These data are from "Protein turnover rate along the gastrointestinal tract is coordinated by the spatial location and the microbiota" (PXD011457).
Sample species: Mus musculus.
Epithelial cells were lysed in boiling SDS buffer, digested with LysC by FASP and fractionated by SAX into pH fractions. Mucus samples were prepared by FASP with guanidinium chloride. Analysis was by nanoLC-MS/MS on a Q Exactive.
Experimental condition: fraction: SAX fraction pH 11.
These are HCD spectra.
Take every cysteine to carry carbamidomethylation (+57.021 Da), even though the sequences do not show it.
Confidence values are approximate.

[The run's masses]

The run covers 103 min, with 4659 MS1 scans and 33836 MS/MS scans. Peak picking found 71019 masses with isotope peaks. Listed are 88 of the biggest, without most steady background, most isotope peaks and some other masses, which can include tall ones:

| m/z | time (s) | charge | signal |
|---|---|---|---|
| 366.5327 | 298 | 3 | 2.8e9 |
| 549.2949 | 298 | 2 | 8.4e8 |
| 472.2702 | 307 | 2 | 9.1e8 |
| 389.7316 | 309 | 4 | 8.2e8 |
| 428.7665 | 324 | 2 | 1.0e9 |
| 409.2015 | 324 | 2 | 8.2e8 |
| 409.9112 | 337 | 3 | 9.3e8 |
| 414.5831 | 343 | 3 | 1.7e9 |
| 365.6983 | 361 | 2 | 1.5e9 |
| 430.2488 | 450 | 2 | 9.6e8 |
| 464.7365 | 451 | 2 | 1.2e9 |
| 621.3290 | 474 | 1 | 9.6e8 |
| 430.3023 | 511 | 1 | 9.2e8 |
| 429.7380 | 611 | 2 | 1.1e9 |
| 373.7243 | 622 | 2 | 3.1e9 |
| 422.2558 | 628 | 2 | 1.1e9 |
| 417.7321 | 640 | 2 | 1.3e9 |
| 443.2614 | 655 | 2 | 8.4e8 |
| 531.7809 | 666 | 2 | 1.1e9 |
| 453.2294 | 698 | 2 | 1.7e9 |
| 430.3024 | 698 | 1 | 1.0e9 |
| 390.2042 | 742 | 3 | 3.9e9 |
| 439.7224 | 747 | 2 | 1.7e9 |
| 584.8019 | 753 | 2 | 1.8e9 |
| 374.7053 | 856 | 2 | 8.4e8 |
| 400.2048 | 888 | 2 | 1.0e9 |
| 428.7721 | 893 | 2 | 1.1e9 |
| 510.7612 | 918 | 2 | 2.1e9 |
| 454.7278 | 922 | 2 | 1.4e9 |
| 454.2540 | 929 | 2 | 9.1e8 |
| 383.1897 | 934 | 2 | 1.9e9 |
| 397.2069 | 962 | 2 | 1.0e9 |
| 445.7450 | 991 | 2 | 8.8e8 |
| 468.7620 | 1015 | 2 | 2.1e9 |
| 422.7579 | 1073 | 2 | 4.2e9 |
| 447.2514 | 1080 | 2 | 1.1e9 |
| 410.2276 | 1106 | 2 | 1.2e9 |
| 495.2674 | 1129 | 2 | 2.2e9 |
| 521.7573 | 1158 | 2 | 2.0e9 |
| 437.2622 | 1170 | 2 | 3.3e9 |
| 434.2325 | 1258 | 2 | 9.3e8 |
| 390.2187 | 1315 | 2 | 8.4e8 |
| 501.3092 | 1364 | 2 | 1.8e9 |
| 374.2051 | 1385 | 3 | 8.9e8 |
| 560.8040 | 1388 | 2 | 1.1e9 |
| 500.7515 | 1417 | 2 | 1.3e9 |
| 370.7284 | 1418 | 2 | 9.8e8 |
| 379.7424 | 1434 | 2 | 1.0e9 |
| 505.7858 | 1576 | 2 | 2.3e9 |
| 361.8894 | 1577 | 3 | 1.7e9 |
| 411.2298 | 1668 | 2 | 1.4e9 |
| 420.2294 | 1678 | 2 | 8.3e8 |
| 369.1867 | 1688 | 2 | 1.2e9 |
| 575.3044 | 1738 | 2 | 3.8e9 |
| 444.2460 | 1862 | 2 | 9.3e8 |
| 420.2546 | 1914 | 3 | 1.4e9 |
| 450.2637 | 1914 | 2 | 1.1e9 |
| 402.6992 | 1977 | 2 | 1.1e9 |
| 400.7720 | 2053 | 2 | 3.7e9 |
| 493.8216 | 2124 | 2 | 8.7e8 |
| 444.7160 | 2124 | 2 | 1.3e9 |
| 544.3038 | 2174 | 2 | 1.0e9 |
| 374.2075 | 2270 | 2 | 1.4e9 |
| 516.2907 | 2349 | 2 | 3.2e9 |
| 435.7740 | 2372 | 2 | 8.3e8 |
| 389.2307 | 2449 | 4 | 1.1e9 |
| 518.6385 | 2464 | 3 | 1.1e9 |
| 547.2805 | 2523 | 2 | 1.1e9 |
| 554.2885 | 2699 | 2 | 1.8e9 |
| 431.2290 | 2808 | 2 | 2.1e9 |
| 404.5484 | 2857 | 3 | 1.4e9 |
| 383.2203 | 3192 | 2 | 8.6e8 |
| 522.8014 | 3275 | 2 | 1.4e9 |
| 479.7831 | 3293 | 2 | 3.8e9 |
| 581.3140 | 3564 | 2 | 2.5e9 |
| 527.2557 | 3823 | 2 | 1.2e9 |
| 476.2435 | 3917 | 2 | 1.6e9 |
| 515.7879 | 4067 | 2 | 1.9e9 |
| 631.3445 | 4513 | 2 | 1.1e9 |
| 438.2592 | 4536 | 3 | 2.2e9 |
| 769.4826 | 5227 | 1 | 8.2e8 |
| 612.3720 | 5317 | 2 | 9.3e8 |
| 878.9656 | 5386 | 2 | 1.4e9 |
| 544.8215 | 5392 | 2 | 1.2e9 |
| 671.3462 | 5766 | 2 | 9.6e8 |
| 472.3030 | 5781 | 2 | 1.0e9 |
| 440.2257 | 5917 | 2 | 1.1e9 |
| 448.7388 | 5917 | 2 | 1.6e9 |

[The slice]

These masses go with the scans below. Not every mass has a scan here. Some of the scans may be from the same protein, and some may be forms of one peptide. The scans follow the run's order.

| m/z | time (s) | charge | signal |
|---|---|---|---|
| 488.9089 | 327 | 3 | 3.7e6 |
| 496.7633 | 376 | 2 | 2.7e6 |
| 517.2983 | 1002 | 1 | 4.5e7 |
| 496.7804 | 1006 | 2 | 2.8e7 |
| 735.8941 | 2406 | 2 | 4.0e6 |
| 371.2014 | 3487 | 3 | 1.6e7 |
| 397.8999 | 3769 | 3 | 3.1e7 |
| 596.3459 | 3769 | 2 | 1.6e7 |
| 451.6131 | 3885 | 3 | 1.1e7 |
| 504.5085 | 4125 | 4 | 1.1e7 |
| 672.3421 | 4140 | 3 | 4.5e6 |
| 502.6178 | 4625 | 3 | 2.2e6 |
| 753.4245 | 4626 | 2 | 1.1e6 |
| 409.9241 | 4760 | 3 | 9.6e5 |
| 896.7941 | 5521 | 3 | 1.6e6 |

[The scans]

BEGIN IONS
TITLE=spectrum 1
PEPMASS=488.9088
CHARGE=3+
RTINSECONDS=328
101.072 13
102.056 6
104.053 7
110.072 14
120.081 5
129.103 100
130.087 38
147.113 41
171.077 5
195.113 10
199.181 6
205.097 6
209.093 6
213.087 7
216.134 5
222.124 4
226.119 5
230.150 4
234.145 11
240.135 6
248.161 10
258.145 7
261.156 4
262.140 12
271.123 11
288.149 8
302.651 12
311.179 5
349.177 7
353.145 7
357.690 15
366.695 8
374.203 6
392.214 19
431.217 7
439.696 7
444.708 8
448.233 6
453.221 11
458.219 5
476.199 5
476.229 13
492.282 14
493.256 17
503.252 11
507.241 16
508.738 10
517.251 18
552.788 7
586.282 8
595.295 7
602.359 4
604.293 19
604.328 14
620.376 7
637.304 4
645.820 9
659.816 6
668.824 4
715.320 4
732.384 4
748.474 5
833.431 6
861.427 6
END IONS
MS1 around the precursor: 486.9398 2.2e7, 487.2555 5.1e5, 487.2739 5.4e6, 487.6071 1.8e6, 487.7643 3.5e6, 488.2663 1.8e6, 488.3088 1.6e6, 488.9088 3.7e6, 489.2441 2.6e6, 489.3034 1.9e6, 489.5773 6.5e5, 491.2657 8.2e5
Fragment assignments: 147.11 = y1 +K | 234.15 = y2 +S | 392.21 = y4 +GT | 507.24 = y5 +N[+0.9840] | 604.29 = y6 +P | 302.65 = y6^2+ | 288.15 = b2 +MR | 476.23 = b4 +ST | 604.33 = b5 +K | 732.38 = b6 +Q | 366.70 = b6^2+ | 861.43 = b7 +E | 431.22 = b7^2+ | 129.10 = y1-H2O | 130.09 = y1-NH3 | 216.13 = y2-H2O | 374.20 = y4-H2O | 586.28 = y6-H2O | 715.32 = y7-H2O | 271.12 = b2-NH3 | 458.22 = b4-H2O | 357.69 = b6-H2O^2+ | 448.23 = a4 | 833.43 = a7 | 213.09 = PN[+0.9840] internal | 230.15 = TK internal | 101.07 = Q immonium | 102.06 = E immonium | 104.05 = M immonium
ID: MRSTKQEPN[+0.9840]GTSK
Estimated confidence: 0.99

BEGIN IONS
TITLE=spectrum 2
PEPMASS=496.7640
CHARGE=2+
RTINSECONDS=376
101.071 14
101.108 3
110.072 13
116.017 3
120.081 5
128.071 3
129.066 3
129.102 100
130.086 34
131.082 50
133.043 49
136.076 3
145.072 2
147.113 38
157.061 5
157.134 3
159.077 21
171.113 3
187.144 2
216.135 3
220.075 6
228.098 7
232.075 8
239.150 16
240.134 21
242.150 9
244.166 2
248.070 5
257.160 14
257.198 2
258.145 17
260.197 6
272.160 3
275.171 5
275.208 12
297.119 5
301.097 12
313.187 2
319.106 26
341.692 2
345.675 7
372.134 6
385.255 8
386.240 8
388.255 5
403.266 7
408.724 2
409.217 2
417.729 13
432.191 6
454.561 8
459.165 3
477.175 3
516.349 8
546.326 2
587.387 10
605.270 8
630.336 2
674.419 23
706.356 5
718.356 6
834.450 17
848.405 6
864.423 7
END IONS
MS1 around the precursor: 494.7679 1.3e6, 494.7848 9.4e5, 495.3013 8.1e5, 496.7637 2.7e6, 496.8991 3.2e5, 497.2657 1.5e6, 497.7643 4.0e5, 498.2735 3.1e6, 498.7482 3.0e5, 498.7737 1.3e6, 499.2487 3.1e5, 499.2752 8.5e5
Fragment assignments: no ion series assigned
ID: no peptide assigned

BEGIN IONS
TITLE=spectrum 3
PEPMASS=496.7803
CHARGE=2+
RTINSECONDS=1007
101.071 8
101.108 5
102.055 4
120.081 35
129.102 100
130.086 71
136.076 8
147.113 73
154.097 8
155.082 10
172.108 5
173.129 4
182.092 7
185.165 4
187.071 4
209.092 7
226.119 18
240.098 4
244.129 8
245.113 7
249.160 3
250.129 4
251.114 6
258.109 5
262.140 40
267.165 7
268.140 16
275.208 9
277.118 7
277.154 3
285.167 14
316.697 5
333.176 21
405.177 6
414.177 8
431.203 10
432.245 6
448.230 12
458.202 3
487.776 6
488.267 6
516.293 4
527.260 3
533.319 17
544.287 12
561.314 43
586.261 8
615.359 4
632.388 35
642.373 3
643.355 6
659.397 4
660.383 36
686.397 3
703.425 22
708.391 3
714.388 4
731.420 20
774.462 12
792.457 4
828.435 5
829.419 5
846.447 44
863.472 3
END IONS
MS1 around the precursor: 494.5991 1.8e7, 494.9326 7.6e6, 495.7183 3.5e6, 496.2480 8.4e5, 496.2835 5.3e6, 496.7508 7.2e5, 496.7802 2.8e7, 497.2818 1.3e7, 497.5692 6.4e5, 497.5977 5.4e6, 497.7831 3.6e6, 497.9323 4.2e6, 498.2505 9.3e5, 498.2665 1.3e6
Fragment assignments: 147.11 = y1 +K | 262.14 = y2 +D | 333.18 = y3 +A | 432.25 = y4 +V | 708.39 = y6 +YL | 285.17 = b2 +QR | 448.23 = b3 +Y | 561.31 = b4 +L | 660.38 = b5 +V | 731.42 = b6 +A | 846.45 = b7 +D | 129.10 = y1-H2O | 130.09 = y1-NH3 | 244.13 = y2-H2O | 245.11 = y2-NH3 | 268.14 = b2-NH3 | 431.20 = b3-NH3 | 544.29 = b4-NH3 | 642.37 = b5-H2O | 643.36 = b5-NH3 | 714.39 = b6-NH3 | 828.44 = b7-H2O | 829.42 = b7-NH3 | 101.07 = a1 | 533.32 = a4 | 632.39 = a5 | 703.43 = a6 | 487.78 = prec-H2O^2+ | 488.27 = prec-NH3^2+ | 187.07 = AD internal | 249.16 = YL-CO internal | 277.15 = YL internal | 101.11 = K immonium | 136.08 = Y immonium
ID: QRYLVADK
Estimated confidence: 0.99

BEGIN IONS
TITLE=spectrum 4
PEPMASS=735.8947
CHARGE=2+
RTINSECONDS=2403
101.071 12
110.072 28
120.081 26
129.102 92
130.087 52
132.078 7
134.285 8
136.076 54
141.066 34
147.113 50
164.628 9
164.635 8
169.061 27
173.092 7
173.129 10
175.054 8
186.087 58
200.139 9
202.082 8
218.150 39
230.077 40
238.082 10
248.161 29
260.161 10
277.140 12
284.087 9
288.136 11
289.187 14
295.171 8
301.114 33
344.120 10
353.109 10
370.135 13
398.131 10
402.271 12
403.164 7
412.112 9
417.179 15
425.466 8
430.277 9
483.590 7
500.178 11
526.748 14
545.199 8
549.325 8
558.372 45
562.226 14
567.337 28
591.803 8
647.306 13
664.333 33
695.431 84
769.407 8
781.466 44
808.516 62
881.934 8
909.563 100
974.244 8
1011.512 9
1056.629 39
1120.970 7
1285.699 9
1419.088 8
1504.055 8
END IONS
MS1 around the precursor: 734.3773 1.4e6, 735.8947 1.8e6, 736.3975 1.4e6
Fragment assignments: 147.11 = y1 +K | 218.15 = y2 +A | 289.19 = y3 +A | 402.27 = y4 +L | 558.37 = y5 +R | 695.43 = y6 +H | 808.52 = y7 +I | 909.56 = y8 +T | 1056.63 = y9 +F | 1285.70 = y11 +DN | 186.09 = b2 +AN | 301.11 = b3 +D | 562.23 = b5 +NF | 591.80 = b10^2+ | 129.10 = y1-H2O | 130.09 = y1-NH3 | 200.14 = y2-H2O | 169.06 = b2-NH3 | 284.09 = b3-NH3 | 398.13 = b4-NH3 | 545.20 = b5-NH3 | 526.75 = b9-NH3^2+ | 202.08 = ND-CO internal | 230.08 = ND internal | 344.12 = NDN internal | 110.07 = H immonium | 120.08 = F immonium
ID: ANDNFTIHRLAAK
Estimated confidence: 0.99

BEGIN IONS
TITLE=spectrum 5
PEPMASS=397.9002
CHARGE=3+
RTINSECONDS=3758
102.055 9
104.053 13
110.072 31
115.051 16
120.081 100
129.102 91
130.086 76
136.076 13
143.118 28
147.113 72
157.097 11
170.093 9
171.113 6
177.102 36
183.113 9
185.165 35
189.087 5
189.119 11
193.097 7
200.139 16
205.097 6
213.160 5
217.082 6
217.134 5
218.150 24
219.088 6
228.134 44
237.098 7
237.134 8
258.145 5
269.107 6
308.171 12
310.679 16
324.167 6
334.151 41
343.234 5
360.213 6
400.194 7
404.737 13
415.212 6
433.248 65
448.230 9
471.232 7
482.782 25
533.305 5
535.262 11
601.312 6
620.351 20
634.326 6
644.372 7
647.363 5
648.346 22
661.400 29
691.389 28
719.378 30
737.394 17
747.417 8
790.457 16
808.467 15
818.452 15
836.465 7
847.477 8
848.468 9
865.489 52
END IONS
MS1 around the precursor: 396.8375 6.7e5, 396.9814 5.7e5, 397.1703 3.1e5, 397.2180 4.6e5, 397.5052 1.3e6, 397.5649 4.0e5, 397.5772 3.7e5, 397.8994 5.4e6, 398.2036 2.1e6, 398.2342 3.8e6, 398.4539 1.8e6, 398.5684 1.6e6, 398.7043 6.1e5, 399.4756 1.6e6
Fragment assignments: 147.11 = y1 +K | 218.15 = y2 +A | 661.40 = y6 | 808.47 = y7 +F | 404.74 = y7^2+ | 865.49 = y8 +G | 433.25 = y8^2+ | 482.78 = y9^2+ +V | 115.05 = b2 +GG | 228.13 = b3 +L | 129.10 = y1-H2O | 130.09 = y1-NH3 | 644.37 = y6-NH3 | 790.46 = y7-H2O | 847.48 = y8-H2O | 848.47 = y8-NH3 | 200.14 = a3 | 143.12 = GL-CO internal | 157.10 = VG internal | 171.11 = GL internal | 177.10 = GF-CO internal | 185.17 = LV-CO internal | 205.10 = GF internal | 213.16 = LV internal | 448.23 = GFSR internal | 120.08 = F immonium
ID: GGLVGFSRSLAK
Estimated confidence: 0.99

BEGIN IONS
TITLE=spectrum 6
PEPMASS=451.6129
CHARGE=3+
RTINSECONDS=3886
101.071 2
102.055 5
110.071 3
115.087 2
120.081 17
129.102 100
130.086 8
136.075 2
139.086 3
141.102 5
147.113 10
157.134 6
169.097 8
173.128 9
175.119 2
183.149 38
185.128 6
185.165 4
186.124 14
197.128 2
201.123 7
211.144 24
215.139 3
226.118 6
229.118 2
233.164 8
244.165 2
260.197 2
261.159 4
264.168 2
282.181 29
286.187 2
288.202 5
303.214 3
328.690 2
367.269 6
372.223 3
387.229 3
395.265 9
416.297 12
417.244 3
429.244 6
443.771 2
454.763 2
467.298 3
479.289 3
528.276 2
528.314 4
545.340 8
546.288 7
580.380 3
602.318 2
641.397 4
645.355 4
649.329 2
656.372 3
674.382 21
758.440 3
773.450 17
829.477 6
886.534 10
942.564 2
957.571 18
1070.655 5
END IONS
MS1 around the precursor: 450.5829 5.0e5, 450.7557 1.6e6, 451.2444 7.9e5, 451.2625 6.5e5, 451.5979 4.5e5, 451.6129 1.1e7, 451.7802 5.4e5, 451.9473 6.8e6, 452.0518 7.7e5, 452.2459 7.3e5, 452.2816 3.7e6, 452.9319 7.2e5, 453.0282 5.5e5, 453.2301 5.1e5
Fragment assignments: 147.11 = y1 +K | 303.21 = y2 +R | 416.30 = y3 +I | 545.34 = y4 +E | 674.38 = y5 +E | 773.45 = y6 +V | 387.23 = y6^2+ | 886.53 = y7 +L | 443.77 = y7^2+ | 957.57 = y8 +A | 479.29 = y8^2+ | 1070.66 = y9 +L | 186.12 = b2 +GK | 467.30 = b5 +PLA | 580.38 = b6 +L | 129.10 = y1-H2O | 130.09 = y1-NH3 | 286.19 = y2-NH3 | 528.31 = y4-NH3 | 264.17 = y4-H2O^2+ | 656.37 = y5-H2O | 328.69 = y5-H2O^2+ | 169.10 = b2-NH3 | 282.18 = b6-NH3^2+ | 395.27 = PLAL internal | 528.28 = EEIR internal | 102.06 = E immonium
ID: GKPLALVEEIRK
Estimated confidence: 0.99

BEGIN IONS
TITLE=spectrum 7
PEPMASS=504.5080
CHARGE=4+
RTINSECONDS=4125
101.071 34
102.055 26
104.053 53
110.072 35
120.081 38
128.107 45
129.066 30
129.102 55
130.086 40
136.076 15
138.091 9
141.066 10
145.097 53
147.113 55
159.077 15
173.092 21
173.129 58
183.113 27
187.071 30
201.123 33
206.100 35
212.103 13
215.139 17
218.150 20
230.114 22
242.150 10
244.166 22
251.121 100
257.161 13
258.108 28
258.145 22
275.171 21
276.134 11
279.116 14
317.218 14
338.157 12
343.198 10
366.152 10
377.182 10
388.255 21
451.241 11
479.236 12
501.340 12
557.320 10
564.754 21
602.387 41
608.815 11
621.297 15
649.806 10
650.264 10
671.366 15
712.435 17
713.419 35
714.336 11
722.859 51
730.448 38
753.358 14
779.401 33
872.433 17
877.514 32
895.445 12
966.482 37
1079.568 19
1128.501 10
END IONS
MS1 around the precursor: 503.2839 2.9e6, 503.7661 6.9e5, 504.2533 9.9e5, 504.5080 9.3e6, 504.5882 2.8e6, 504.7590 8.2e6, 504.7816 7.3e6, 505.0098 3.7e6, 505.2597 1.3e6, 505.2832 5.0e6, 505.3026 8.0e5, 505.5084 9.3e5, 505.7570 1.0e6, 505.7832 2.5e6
Fragment assignments: 147.11 = y1 +K | 218.15 = y2 +A | 317.22 = y3 +V | 895.45 = y7 | 966.48 = y8 +A | 1079.57 = y9 +L | 608.82 = y10^2+ +H | 722.86 = y13^2+ +GGN | 779.40 = y14^2+ +L | 872.43 = y16^2+ +GE | 201.12 = b2 +VT | 129.10 = y1-H2O | 130.09 = y1-NH3 | 183.11 = b2-H2O | 173.13 = a2 | 244.17 = a3 | 212.10 = TAG-H2O internal | 230.11 = TAG internal | 258.11 = AGE internal | 366.15 = GGNH internal | 102.06 = E immonium | 110.07 = H immonium | 120.08 = F immonium
ID: VTAGELGGNHLAFRCDVAK
Estimated confidence: 0.99
Likely interfering peptide: MFQTLIQK, 2+, precursor 504.78. Ions: 275.17 = y2 | 279.12 = b2 | 388.26 = y3 | 501.34 = y4 | 602.39 = y5 | 730.45 = y6 | 877.51 = y7

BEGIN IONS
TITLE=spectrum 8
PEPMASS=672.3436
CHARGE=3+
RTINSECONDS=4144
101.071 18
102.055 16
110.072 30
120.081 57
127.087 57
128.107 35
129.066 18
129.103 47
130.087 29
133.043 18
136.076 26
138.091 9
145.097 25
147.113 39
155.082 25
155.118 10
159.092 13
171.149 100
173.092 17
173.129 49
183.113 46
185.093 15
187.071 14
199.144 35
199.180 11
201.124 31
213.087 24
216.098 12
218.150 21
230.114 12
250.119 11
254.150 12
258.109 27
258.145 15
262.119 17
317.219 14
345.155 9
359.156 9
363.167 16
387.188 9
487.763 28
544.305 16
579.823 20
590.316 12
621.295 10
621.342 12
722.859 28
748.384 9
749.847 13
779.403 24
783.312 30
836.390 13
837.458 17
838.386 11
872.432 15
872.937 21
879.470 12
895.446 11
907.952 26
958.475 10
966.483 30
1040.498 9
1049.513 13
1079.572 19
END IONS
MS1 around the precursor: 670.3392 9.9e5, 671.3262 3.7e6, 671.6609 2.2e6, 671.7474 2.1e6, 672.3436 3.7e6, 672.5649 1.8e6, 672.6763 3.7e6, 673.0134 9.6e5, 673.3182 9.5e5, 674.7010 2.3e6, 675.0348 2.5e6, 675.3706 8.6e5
Same neutral mass as scan 7, in a different charge state and at about the same time. Shared peaks include that scan's y2, y3, y7, y8, y9, y13^2+, y14^2+ and y16^2+.
Fragment assignments: 147.11 = y1 +K | 218.15 = y2 +A | 317.22 = y3 +V | 748.38 = y6 +RCD | 895.45 = y7 +F | 966.48 = y8 +A | 1079.57 = y9 +L | 722.86 = y13^2+ | 779.40 = y14^2+ +L | 872.43 = y16^2+ +GE | 907.95 = y17^2+ +A | 958.48 = y18^2+ +T | 201.12 = b2 +VT | 129.10 = y1-H2O | 130.09 = y1-NH3 | 183.11 = b2-H2O | 254.15 = b3-H2O | 173.13 = a2 | 230.11 = TAG internal | 258.11 = AGE internal | 359.16 = TAGE internal | 102.06 = E immonium | 110.07 = H immonium | 120.08 = F immonium | 133.04 = C(cam) immonium | 872.94 = y16^2+ iso1
ID: VTAGELGGNHLAFRCDVAK
Estimated confidence: 0.99

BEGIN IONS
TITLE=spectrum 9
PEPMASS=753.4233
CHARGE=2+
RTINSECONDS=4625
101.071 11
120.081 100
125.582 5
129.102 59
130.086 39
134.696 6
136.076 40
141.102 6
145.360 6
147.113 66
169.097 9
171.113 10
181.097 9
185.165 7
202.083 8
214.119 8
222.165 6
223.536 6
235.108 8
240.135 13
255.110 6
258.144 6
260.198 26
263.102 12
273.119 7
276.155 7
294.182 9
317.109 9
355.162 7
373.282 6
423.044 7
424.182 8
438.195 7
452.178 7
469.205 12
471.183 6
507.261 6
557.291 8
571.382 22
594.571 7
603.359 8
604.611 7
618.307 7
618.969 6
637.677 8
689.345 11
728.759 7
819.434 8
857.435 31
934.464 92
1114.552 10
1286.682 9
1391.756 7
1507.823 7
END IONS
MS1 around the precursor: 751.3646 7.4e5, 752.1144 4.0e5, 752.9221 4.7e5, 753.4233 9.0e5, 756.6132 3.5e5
Fragment assignments: 147.11 = y1 +K | 260.20 = y2 +L | 373.28 = y3 +L | 571.38 = y5 +PT | 603.36 = b5 | 819.43 = b7 +TD | 934.46 = b8 +D | 129.10 = y1-H2O | 130.09 = y1-NH3 | 507.26 = b9-H2O^2+ | 1114.55 = b10-H2O | 136.08 = Y immonium
ID: RVYLATDDPTLLK picked at isotope +1
Estimated confidence: 0.99

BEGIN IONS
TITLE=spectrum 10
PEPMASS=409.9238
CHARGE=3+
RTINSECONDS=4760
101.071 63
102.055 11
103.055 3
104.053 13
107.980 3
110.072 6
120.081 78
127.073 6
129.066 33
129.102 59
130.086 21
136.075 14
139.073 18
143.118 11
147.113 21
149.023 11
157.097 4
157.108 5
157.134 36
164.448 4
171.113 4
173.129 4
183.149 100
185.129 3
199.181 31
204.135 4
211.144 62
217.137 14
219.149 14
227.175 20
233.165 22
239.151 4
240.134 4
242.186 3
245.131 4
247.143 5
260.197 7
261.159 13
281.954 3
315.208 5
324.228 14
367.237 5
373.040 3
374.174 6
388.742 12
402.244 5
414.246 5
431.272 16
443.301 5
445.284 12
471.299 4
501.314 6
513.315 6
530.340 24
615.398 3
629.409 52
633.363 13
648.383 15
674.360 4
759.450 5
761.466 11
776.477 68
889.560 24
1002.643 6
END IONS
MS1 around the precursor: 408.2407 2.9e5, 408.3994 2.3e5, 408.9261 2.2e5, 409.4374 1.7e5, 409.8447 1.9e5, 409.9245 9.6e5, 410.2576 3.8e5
Fragment assignments: 147.11 = y1 +K | 431.27 = y3 +RQ | 530.34 = y4 +V | 629.41 = y5 +V | 315.21 = y5^2+ | 776.48 = y6 +F | 388.74 = y6^2+ | 889.56 = y7 +L | 445.28 = y7^2+ | 1002.64 = y8 +L | 367.24 = y9^3+ +P | 129.07 = b2 +GA | 129.10 = y1-H2O | 130.09 = y1-NH3 | 414.25 = y3-NH3 | 513.32 = y4-NH3 | 759.45 = y6-NH3 | 101.07 = a2 | 183.15 = PL-CO internal | 199.18 = LL-CO internal | 211.14 = PL internal | 219.15 = FV-CO internal | 227.18 = LL internal | 233.17 = LF-CO internal | 247.14 = FV internal | 261.16 = LF internal | 324.23 = PLL internal | 471.30 = PLLF internal | 120.08 = F immonium
ID: GAPLLFVVRQK
Estimated confidence: 0.99

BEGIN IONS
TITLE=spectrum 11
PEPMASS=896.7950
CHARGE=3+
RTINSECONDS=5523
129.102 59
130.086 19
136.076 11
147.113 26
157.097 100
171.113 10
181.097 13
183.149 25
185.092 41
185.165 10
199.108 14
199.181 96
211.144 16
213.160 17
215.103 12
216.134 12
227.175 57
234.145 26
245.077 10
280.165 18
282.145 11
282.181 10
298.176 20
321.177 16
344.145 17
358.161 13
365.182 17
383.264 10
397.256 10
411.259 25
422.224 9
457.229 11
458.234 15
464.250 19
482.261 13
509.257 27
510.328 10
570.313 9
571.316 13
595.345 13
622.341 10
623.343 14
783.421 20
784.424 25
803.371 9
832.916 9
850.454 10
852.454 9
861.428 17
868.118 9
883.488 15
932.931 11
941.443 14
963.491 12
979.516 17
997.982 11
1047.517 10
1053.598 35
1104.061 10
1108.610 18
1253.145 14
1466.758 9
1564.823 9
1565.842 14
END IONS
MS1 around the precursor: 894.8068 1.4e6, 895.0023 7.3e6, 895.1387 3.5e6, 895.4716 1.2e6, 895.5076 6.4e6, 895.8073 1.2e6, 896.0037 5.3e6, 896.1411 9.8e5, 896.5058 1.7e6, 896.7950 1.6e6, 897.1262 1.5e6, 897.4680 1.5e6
Fragment assignments: 147.11 = y1 +K | 397.26 = y3 +HL | 784.42 = y6 +CAR | 883.49 = y7 +V | 1053.60 = y9 +GL | 832.92 = y16^2+ | 861.43 = y17^2+ +G | 941.44 = y18^2+ +C | 997.98 = y19^2+ +I | 1047.52 = y20^2+ +V | 1104.06 = y21^2+ +L | 185.09 = b2 +SP | 282.15 = b3 +P | 482.26 = b5 +TV | 595.35 = b6 +L | 129.10 = y1-H2O | 130.09 = y1-NH3 | 932.93 = y18-NH3^2+ | 365.18 = b4-H2O | 464.25 = b5-H2O | 157.10 = a2 | 280.17 = PTV-H2O internal | 298.18 = PTV internal | 411.26 = PTVL internal | 510.33 = PTVLV internal
ID: SPPTVLVICGPGNNGGDGLVCARHLK
Estimated confidence: 0.99

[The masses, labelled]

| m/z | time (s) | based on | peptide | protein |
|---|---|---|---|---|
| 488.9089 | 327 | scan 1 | MRSTKQEPN[+0.9840]GTSK | Tmem87a |
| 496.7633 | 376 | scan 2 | unassigned | - |
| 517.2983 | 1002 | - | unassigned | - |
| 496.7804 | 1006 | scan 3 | QRYLVADK | Prcp |
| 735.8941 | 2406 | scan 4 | ANDNFTIHRLAAK | Vwa5a |
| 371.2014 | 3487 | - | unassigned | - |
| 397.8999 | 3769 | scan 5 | GGLVGFSRSLAK | Cbr4 |
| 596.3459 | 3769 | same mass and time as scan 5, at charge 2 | GGLVGFSRSLAK | Cbr4 |
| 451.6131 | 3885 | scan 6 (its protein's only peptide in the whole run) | GKPLALVEEIRK | Ntpcr (rests on one peptide) |
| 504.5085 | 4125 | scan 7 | VTAGELGGNHLAFRCDVAK | Cbr4 |
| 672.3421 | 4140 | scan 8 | VTAGELGGNHLAFRCDVAK | Cbr4 |
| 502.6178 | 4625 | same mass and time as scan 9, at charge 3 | RVYLATDDPTLLK picked at isotope +1 | Fut8 |
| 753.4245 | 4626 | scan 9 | RVYLATDDPTLLK picked at isotope +1 | Fut8 |
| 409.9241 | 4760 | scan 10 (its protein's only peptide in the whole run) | GAPLLFVVRQK | Sidt2 (rests on one peptide) |
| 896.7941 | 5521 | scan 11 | SPPTVLVICGPGNNGGDGLVCARHLK | Naxe |

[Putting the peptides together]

- Scans 5, 7 and 8: 2 peptides of 3-oxoacyl-[acyl-carrier-protein] reductase (Cbr4, Q91VT4). These scans cover residues 41-59 and 152-163 of its 236 residues.